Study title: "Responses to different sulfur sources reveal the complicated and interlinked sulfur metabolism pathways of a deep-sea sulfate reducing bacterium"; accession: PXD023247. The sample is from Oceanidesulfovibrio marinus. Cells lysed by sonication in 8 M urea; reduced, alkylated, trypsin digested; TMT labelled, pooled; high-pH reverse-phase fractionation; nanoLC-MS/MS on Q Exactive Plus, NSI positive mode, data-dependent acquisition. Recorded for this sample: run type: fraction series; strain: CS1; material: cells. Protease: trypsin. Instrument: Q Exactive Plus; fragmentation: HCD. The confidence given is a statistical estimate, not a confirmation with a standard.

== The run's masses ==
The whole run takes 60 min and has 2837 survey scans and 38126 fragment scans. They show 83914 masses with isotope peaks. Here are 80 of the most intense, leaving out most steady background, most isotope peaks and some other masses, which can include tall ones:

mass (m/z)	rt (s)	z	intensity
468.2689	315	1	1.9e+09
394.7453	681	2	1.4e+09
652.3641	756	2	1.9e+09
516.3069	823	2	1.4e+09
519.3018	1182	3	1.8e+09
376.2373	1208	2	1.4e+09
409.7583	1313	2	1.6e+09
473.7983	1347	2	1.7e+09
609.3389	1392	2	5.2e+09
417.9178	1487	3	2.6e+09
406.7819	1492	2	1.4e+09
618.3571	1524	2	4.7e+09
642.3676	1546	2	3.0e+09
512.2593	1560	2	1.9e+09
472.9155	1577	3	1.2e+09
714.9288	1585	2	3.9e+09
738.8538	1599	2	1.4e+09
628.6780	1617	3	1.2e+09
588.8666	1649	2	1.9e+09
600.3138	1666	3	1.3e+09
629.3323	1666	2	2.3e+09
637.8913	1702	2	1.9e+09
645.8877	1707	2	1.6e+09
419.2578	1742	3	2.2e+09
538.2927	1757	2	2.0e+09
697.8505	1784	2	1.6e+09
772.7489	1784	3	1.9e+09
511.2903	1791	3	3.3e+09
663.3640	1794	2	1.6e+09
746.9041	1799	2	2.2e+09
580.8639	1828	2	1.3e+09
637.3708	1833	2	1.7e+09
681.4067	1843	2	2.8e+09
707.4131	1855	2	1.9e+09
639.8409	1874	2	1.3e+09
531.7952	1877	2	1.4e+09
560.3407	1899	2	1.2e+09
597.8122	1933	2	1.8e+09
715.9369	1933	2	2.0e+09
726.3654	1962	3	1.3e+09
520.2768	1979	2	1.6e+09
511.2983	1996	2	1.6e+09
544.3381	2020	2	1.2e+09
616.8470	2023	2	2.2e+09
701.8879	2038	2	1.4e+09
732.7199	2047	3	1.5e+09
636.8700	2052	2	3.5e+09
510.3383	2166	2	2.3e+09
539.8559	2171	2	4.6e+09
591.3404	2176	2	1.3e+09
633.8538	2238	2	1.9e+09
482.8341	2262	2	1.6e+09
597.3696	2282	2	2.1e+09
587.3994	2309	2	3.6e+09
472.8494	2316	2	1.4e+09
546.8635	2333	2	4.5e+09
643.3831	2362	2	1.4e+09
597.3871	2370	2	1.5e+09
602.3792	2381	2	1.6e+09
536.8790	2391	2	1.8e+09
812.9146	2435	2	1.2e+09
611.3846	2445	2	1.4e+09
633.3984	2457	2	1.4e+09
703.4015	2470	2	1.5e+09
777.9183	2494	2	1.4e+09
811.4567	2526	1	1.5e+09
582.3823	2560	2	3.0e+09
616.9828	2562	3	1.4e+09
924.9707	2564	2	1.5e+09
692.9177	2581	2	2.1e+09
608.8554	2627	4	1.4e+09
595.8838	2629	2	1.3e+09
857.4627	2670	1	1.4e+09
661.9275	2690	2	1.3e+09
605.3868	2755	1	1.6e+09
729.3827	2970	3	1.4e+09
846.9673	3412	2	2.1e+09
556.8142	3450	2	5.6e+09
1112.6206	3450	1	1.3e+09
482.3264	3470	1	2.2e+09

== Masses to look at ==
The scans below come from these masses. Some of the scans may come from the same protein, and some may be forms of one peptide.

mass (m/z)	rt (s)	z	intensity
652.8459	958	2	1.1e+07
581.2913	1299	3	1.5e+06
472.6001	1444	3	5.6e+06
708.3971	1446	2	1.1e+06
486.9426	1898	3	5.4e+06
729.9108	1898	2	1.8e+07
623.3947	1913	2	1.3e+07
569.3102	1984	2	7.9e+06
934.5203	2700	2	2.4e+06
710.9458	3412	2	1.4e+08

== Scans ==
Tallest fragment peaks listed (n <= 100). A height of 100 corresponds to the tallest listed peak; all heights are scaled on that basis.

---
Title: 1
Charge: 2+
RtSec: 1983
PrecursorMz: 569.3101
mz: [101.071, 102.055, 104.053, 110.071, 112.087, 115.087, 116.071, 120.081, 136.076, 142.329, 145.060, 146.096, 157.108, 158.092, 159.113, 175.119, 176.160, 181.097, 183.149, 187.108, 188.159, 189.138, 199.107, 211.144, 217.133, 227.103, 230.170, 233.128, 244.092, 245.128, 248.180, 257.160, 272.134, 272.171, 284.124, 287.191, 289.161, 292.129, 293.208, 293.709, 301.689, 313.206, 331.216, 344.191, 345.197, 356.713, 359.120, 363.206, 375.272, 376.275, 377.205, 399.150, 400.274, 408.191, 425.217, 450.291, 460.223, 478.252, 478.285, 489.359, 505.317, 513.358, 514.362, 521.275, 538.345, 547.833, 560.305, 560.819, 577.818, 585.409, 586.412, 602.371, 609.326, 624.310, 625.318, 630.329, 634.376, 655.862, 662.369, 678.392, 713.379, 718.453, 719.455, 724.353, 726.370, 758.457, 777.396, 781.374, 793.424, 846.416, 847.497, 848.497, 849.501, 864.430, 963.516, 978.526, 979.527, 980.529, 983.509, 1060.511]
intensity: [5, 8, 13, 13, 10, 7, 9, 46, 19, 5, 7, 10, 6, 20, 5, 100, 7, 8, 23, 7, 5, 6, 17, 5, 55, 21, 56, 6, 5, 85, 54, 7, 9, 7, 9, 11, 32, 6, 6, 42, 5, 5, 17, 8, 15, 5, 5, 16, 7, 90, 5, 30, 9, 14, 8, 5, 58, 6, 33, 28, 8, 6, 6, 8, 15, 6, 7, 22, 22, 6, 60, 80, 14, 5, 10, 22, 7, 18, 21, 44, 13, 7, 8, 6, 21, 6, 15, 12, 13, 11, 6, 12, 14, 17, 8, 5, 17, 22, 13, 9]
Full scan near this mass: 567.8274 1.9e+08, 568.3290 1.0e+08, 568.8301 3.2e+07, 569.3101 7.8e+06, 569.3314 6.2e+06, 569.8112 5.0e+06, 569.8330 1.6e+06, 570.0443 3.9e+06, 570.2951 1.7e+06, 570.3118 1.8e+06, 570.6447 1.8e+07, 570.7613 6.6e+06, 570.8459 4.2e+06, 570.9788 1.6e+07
Peak assignments: 112.09 is immonium R-NH3 | 120.08 is immonium F | 157.11 is y1-H2O | 158.09 is y1-NH3 | 175.12 is y1 | 230.17 is intact tag | 257.16 is y2-NH3 | 344.19 is y3-NH3 | 345.20 is b1 | 460.22 is b2 | 560.31 is parent-H2O++ | 630.33 is b4 | 678.39 is y6 | 777.40 is b5 | 793.42 is y7 | 846.42 is b6-H2O | 864.43 is b6
Suggested sequence: (tmt)-DN(deam)GLFSVR
Match confidence: confident

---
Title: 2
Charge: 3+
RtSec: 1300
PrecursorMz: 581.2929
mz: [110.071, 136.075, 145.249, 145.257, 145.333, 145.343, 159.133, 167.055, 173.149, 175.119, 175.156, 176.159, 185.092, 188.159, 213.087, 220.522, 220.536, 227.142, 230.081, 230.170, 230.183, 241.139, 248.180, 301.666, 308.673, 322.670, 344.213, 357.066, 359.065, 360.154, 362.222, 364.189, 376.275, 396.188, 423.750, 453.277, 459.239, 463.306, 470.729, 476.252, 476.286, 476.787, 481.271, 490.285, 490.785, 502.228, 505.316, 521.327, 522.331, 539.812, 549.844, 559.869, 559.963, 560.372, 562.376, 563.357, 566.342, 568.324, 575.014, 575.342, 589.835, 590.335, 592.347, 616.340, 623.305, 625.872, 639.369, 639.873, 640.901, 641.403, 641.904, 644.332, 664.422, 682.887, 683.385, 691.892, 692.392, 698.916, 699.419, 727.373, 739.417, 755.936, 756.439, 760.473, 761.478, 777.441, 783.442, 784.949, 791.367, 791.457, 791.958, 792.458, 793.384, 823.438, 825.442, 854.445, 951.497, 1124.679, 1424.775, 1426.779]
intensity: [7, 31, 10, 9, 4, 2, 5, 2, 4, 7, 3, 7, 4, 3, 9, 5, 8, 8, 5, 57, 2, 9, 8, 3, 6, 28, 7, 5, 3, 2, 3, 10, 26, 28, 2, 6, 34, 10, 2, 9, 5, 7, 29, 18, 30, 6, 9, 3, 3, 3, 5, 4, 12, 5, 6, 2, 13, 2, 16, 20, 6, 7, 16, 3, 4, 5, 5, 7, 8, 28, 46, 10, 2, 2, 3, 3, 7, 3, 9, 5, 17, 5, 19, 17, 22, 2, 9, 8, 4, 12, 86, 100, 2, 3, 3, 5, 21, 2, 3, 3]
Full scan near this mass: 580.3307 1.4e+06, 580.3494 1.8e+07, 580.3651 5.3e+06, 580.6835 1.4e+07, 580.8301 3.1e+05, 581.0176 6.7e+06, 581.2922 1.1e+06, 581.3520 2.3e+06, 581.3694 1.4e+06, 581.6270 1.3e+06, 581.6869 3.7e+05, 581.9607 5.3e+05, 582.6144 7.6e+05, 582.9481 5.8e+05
Peak assignments: 110.07 is immonium H | 136.08 is immonium Y | 230.17 is intact tag | 241.14 is b3++ | 322.67 is b4++ | 344.21 is b2 | 360.15 is int(PDF) | 376.28 is y1 | 396.19 is b5++ | 453.28 is a3 | 476.25 is y6++ | 481.27 is b3 | 502.23 is b7++ | 505.32 is y2 | 592.35 is y3 | 616.34 is a4 | 644.33 is b4 | 727.37 is b5-CH4SO | 739.42 is y4 | 791.37 is b5 | 854.45 is y5 | 951.50 is y6
Suggested sequence: (tmt)-GGHYM(ox)PDFSEK(tmt)
Match confidence: confident

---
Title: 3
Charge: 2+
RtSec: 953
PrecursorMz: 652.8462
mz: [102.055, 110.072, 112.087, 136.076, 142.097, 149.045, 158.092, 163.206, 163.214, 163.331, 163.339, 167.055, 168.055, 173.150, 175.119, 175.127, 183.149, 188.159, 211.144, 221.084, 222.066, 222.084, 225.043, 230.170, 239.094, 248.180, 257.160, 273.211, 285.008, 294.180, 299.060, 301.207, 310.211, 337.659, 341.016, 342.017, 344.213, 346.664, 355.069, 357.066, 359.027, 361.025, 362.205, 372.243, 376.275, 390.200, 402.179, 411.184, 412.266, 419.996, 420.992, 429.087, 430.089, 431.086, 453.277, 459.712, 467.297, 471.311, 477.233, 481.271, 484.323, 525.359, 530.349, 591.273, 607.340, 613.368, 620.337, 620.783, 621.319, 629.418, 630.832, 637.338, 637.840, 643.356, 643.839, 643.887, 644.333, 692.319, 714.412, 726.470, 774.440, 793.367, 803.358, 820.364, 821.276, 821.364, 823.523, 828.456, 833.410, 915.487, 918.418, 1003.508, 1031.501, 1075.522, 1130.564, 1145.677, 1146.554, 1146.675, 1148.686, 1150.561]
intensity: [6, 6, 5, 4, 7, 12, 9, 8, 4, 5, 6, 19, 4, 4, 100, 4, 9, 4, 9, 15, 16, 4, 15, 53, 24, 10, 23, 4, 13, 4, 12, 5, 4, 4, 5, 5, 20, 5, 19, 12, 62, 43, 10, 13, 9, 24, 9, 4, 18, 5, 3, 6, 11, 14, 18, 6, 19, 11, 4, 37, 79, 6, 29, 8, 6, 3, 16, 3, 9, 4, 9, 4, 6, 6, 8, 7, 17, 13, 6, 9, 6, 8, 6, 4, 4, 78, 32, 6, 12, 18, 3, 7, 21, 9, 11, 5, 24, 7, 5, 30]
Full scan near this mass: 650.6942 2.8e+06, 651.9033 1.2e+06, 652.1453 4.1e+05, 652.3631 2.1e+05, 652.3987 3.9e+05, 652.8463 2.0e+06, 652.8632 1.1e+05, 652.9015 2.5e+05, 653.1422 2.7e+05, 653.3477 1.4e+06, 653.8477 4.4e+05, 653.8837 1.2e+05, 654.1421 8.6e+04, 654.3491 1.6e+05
Peak assignments: 102.06 is immonium E | 112.09 is immonium R-NH3 | 158.09 is y1-NH3 | 175.12 is y1 | 230.17 is intact tag | 257.16 is y2-NH3 | 310.21 is int(PIV) | 362.21 is a1 | 390.20 is b1 | 467.30 is y4-NH3 | 477.23 is b2 | 484.32 is y4 | 591.27 is b3 | 613.37 is y5 | 643.84 is parent-H2O++ | 644.33 is parent-NH3++ | 692.32 is b4 | 714.41 is y6 | 793.37 is a5 | 803.36 is b5-H2O | 821.36 is b5 | 828.46 is y7 | 915.49 is y8 | 918.42 is b6 | 1003.51 is a7 | 1031.50 is b7 | 1130.56 is b8
Suggested sequence: (tmt)-C(cam)SNTEPIVR
Match confidence: confident

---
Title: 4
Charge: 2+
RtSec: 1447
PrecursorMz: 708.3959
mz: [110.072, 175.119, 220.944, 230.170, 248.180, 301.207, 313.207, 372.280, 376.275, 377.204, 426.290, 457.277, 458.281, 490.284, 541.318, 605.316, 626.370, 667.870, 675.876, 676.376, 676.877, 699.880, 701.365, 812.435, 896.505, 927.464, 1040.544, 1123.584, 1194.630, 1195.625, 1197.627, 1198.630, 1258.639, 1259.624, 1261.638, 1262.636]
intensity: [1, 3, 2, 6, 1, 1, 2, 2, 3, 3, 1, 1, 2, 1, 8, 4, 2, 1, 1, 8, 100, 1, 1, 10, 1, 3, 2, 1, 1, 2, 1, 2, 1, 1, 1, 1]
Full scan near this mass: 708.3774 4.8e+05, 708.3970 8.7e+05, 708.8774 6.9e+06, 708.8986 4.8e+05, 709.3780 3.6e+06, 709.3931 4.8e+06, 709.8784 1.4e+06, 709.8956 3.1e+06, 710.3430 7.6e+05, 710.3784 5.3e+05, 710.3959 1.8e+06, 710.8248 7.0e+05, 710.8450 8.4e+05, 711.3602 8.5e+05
Peak assignments: 110.07 is immonium H | 175.12 is y1 | 230.17 is intact tag | 301.21 is b1 | 699.88 is parent-NH3++
Suggested sequence: (tmt)-ALAHVEEVYR
Match confidence: possible

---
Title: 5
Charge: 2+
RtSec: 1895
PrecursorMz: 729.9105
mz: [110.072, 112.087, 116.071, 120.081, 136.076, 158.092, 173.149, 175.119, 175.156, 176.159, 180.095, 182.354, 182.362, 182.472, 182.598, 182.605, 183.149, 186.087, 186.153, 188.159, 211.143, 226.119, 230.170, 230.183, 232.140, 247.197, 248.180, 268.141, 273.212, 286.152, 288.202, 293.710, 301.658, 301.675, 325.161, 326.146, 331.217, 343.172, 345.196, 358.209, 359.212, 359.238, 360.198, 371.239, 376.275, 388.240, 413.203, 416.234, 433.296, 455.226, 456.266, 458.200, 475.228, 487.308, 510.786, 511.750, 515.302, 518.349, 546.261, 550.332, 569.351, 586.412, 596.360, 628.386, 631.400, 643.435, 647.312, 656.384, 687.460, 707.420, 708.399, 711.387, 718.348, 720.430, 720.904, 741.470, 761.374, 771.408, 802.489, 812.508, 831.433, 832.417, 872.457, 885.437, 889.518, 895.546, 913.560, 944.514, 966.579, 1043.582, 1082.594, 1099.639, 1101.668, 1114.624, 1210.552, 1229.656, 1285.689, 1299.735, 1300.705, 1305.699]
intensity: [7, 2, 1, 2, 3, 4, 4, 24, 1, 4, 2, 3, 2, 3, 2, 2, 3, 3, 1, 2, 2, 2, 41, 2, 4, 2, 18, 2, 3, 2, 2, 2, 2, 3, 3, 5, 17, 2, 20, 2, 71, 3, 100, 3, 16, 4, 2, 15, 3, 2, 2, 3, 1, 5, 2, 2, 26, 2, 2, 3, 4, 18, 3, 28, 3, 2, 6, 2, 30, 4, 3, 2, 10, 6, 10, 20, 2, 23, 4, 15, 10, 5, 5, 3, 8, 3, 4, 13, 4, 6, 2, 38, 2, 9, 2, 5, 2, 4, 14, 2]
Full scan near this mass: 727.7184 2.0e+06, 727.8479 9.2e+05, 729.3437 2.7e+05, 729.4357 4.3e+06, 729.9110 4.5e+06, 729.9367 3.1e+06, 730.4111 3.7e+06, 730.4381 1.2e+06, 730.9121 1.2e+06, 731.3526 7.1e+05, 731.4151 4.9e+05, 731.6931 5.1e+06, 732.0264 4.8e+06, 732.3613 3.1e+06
Peak assignments: 112.09 is immonium R-NH3 | 158.09 is y1-NH3 | 175.12 is y1 | 186.09 is int(GQ) | 230.17 is intact tag | 286.15 is y2-NH3 | 343.17 is y3-NH3 | 345.20 is b1 | 360.20 is y3 | 388.24 is a2 | 416.23 is b2 | 458.20 is y4-NH3 | 475.23 is y4 | 487.31 is a3 | 515.30 is b3 | 546.26 is y5 | 628.39 is b4 | 647.31 is y6 | 718.35 is y7 | 720.90 is parent-H2O++ | 741.47 is b5 | 812.51 is b6 | 831.43 is y8 | 895.55 is b7-H2O | 913.56 is b7 | 944.51 is y9 | 966.58 is b8-H2O | 1043.58 is y10 | 1114.62 is y11
Suggested sequence: (tmt)-DAVLLATADGQR
Match confidence: confident
Likely interfering peptide: (tmt)-EPISDTPLK(tmt), charge 2, m/z 729.43; its peaks: 376.28 is y1 | 456.27 is b2 | 569.35 is b3 | 586.41 is y3 | 656.38 is b4 | 687.46 is y4 | 771.41 is b5 | 802.49 is y5 | 872.46 is b6 | 889.52 is y6 | 1082.59 is b8

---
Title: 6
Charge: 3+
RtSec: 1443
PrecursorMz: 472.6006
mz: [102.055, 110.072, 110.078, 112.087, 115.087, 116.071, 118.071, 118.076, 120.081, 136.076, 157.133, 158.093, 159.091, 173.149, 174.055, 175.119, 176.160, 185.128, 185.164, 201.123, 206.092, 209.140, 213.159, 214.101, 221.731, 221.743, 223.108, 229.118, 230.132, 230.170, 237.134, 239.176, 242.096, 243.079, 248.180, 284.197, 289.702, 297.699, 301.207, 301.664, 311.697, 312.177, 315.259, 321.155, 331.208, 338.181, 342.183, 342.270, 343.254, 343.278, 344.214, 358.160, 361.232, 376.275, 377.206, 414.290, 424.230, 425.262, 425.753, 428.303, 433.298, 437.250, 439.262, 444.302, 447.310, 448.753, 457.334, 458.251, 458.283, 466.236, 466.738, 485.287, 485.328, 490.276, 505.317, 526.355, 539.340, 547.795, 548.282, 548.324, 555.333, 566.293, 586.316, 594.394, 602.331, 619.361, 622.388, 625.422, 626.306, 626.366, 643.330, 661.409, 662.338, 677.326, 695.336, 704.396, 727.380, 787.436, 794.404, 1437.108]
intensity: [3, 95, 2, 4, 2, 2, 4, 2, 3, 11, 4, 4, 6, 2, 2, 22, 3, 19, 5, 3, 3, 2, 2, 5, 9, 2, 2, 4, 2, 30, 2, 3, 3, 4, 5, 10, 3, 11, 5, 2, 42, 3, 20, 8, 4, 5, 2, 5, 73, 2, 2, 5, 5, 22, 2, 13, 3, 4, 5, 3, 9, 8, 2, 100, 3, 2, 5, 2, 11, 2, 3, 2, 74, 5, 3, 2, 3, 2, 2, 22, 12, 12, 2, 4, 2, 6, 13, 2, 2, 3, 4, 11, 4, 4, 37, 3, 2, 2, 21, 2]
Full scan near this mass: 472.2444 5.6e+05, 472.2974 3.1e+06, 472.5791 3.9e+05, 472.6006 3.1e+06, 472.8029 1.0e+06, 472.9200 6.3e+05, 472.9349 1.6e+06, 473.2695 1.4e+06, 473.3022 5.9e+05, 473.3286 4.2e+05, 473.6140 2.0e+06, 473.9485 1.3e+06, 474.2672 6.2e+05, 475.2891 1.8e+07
Peak assignments: 102.06 is immonium E | 110.07 is immonium H | 112.09 is immonium R-NH3 | 136.08 is immonium Y | 157.13 is int(LA-CO) | 158.09 is y1-NH3 | 175.12 is y1 | 185.13 is int(LA) | 201.12 is int(VE-CO) | 209.14 is int(HV-CO) | 229.12 is int(VE) | 230.17 is intact tag | 237.13 is int(HV) | 301.21 is b1 | 311.70 is b4++ | 321.16 is y2-NH3 | 338.18 is y2 | 358.16 is int(VEE) | 361.23 is b5++ | 414.29 is b2 | 425.75 is b6++ | 437.25 is y3 | 457.33 is a3 | 466.24 is y7++ | 485.33 is b3 | 490.28 is b7++ | 548.28 is y4-H2O | 566.29 is y4 | 594.39 is a4 | 622.39 is b4 | 677.33 is y5-H2O | 695.34 is y5 | 794.40 is y6
Suggested sequence: (tmt)-ALAHVEEVYR
Match confidence: confident

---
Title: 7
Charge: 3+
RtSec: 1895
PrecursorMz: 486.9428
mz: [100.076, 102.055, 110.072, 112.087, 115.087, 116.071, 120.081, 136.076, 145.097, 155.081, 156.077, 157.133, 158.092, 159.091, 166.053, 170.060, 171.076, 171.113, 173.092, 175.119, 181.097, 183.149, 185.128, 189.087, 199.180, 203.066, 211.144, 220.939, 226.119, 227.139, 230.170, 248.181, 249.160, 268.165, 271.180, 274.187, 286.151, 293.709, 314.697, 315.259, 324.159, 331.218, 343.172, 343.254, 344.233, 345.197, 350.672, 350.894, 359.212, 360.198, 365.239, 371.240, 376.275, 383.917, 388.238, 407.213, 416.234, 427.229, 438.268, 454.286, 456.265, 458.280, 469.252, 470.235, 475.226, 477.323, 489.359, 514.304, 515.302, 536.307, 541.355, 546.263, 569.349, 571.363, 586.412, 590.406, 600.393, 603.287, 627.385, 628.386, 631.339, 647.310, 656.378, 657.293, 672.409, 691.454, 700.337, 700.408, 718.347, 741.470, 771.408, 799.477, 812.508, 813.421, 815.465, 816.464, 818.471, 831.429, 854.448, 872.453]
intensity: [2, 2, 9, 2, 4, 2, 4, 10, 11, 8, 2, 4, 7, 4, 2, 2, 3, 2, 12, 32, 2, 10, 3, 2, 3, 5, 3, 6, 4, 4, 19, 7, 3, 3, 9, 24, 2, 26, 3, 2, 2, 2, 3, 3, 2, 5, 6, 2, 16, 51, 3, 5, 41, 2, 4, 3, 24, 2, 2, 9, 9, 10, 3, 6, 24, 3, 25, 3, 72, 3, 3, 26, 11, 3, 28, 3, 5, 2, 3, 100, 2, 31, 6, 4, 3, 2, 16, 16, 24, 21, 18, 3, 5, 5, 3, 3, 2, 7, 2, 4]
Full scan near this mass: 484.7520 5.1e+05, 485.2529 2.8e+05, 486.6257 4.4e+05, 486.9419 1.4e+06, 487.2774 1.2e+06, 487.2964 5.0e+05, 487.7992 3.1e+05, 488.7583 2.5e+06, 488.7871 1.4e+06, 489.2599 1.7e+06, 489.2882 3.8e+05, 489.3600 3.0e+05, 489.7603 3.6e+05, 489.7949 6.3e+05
The same neutral mass as scan 5, in a different charge state and at about the same time. Recurring here: that scan's b6, y1, y3, y4, y5, y6, y7 and y8.
Peak assignments: 112.09 is immonium R-NH3 | 145.10 is int(AT-CO) | 155.08 is int(AT-H2O) | 157.13 is int(LA-CO) | 158.09 is y1-NH3 | 171.11 is int(AV) | 173.09 is int(AT) | 175.12 is y1 | 185.13 is int(LA) | 230.17 is intact tag | 286.15 is y2-NH3 | 324.16 is y6++ | 343.17 is y3-NH3 | 345.20 is b1 | 350.67 is y7-H2O++ | 360.20 is y3 | 388.24 is a2 | 407.21 is y8-H2O++ | 416.23 is b2 | 475.23 is y4 | 515.30 is b3 | 546.26 is y5 | 600.39 is a4 | 628.39 is b4 | 647.31 is y6 | 700.34 is y7-H2O | 718.35 is y7 | 741.47 is b5 | 812.51 is b6 | 813.42 is y8-H2O | 831.43 is y8
Suggested sequence: (tmt)-DAVLLATADGQR
Match confidence: confident

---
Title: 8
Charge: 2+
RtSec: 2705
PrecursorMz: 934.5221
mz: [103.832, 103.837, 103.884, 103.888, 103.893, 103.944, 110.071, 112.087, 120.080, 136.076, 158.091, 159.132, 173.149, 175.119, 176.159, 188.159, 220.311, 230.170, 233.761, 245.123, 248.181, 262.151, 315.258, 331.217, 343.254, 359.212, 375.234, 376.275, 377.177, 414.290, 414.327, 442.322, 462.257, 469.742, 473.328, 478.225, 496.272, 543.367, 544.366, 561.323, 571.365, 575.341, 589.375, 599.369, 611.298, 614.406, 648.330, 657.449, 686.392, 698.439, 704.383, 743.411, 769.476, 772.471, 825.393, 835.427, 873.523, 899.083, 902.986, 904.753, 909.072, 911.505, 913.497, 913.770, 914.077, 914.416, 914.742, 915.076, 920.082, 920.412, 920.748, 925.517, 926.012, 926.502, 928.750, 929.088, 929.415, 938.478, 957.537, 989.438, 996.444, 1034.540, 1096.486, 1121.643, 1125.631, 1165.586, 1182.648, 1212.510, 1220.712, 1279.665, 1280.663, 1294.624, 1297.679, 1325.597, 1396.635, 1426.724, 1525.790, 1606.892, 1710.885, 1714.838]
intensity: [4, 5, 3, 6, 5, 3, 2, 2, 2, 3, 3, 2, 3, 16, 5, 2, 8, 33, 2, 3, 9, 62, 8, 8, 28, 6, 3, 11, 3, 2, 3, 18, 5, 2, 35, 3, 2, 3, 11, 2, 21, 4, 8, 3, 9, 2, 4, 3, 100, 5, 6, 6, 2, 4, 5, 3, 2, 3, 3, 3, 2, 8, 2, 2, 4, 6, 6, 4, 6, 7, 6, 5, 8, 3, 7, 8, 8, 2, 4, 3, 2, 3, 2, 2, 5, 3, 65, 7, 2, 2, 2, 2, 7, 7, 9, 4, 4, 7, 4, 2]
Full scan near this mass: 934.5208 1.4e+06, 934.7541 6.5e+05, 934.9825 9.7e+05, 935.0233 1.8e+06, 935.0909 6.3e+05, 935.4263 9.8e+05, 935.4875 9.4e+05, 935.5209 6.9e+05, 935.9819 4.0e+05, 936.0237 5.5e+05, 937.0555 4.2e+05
Peak assignments: 112.09 is immonium R-NH3 | 158.09 is y1-NH3 | 175.12 is y1 | 230.17 is intact tag | 245.12 is y2-NH3 | 262.15 is y2 | 315.26 is a1 | 343.25 is b1 | 377.18 is y3 | 414.33 is a2 | 442.32 is b2 | 478.23 is y4 | 543.37 is a3 | 571.37 is b3 | 648.33 is y6 | 686.39 is b4 | 743.41 is b5 | 911.51 is b7 | 925.52 is parent-H2O++ | 926.01 is parent-NH3++ | 957.54 is y9 | 1121.64 is b9 | 1125.63 is y11 | 1182.65 is y12 | 1220.71 is b10 | 1279.67 is y13-H2O | 1280.66 is y13-NH3 | 1297.68 is y13 | 1426.72 is y14 | 1525.79 is y15 | 1606.89 is b14
Suggested sequence: (tmt)-LVEN(deam)GPAPLVAVTDSR
Match confidence: confident

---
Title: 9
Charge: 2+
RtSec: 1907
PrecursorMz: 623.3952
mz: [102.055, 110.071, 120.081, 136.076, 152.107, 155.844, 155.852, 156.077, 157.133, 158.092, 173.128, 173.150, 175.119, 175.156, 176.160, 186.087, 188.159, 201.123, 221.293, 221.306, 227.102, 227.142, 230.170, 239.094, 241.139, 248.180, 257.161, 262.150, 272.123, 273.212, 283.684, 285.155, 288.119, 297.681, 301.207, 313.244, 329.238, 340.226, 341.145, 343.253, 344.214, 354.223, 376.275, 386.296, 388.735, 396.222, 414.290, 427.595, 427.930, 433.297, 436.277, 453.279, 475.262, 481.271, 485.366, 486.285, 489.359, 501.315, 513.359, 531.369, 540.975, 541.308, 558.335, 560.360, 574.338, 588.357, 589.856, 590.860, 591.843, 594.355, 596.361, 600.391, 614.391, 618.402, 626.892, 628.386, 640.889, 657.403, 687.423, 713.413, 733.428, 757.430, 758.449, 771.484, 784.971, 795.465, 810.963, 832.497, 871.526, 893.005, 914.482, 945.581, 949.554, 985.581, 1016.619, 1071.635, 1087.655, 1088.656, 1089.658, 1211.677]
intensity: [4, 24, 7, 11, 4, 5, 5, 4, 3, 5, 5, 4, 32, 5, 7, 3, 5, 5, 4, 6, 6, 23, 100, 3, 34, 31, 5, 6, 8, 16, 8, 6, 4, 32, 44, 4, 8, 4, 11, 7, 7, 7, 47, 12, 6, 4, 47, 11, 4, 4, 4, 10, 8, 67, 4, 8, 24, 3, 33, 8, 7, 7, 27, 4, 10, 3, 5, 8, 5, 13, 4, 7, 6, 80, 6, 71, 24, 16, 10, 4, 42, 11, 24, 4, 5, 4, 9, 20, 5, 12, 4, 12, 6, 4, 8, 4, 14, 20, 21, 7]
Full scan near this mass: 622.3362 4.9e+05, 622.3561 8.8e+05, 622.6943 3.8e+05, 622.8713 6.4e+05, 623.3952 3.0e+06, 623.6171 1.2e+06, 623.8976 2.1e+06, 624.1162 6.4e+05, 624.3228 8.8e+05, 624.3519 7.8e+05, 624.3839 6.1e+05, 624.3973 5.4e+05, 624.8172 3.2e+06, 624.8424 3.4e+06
Peak assignments: 102.06 is immonium E | 230.17 is intact tag | 273.21 is a1 | 301.21 is b1 | 376.28 is y1 | 386.30 is a2 | 414.29 is b2 | 485.37 is a3 | 489.36 is y2 | 513.36 is b3 | 600.39 is y3-H2O | 614.39 is parent-H2O++ | 618.40 is y3 | 628.39 is b4 | 733.43 is y4 | 757.43 is b5 | 832.50 is y5 | 945.58 is y6
Suggested sequence: (tmt)-ALVDELK(tmt)
Match confidence: confident

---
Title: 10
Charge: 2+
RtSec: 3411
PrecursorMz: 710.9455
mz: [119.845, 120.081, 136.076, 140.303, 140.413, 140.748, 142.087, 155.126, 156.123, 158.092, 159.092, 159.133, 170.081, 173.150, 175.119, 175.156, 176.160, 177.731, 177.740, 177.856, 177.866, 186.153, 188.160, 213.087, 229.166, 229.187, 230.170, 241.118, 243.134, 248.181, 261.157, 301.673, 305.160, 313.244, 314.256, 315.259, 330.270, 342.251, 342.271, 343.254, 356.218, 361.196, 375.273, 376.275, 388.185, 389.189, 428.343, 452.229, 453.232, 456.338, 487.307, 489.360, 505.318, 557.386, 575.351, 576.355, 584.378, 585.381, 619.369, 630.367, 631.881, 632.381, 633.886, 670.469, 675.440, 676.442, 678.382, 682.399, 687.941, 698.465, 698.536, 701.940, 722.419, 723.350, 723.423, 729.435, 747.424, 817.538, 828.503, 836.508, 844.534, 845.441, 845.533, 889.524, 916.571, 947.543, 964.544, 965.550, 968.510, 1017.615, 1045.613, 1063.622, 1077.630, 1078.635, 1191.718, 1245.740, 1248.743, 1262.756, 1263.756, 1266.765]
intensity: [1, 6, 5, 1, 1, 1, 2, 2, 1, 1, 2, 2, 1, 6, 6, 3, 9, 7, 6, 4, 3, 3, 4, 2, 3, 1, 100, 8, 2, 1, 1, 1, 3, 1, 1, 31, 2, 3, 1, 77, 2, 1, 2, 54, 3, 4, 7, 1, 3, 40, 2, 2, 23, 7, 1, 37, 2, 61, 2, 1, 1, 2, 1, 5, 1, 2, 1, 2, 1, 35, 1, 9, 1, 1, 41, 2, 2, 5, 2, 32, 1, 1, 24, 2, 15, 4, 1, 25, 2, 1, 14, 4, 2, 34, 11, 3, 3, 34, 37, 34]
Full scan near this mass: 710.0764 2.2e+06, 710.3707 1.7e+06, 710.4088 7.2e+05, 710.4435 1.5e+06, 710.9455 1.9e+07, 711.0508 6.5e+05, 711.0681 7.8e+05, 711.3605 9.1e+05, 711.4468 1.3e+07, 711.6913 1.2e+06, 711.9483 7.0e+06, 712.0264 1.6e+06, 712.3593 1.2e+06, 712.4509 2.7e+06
Peak assignments: 120.08 is immonium F | 230.17 is intact tag | 243.13 is int(LE) | 315.26 is a1 | 343.25 is b1 | 356.22 is int(LEL) | 376.28 is y1 | 428.34 is a2 | 456.34 is b2 | 487.31 is y2-H2O | 505.32 is y2 | 557.39 is a3 | 576.36 is y3 | 585.38 is b3 | 670.47 is a4 | 698.47 is b4 | 701.94 is parent-H2O++ | 723.42 is y4 | 817.54 is a5 | 836.51 is y5 | 845.53 is b5 | 916.57 is b6 | 947.54 is y6-H2O | 965.55 is y6 | 1017.62 is a7 | 1045.61 is b7 | 1078.64 is y7
Suggested sequence: (tmt)-LLELFAEK(tmt)
Match confidence: confident

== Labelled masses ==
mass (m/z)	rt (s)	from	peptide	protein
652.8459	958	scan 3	(tmt)-C(cam)SNTEPIVR	Phosphomannomutase (A0ABX6NGN1)
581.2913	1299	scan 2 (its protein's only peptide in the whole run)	(tmt)-GGHYM(ox)PDFSEK(tmt)	Glucosyl transferase GtrII (A0ABX6NIB3) (rests on one peptide)
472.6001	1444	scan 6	(tmt)-ALAHVEEVYR	Phosphomannomutase (A0ABX6NGN1)
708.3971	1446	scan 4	(tmt)-ALAHVEEVYR (uncertain)	Phosphomannomutase (A0ABX6NGN1), if the peptide is right
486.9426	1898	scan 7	(tmt)-DAVLLATADGQR	Type I restriction enzyme HsdR N-terminal domain-containing protein (A0ABX6NHU2)
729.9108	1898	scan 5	(tmt)-DAVLLATADGQR	Type I restriction enzyme HsdR N-terminal domain-containing protein (A0ABX6NHU2)
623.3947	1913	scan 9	(tmt)-ALVDELK(tmt)	Phosphomannomutase (A0ABX6NGN1)
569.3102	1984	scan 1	(tmt)-DN(deam)GLFSVR	Phosphomannomutase (A0ABX6NGN1)
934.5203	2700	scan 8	(tmt)-LVEN(deam)GPAPLVAVTDSR	Type I restriction enzyme HsdR N-terminal domain-containing protein (A0ABX6NHU2)
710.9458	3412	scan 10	(tmt)-LLELFAEK(tmt)	Phosphomannomutase (A0ABX6NGN1)

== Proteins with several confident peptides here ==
- Scans 1, 3, 6, 9 and 10: 5 peptides of Phosphomannomutase (E8L03_12980, A0ABX6NGN1). These scans cover residues 117-124, 354-360, 379-388, 413-421 and 443-450 of its 450 residues. Scan 4 may belong here too.
- Scans 5, 7 and 8: 2 peptides of Type I restriction enzyme HsdR N-terminal domain-containing protein (E8L03_15005, A0ABX6NHU2). These scans cover residues 100-127 of its 205 residues.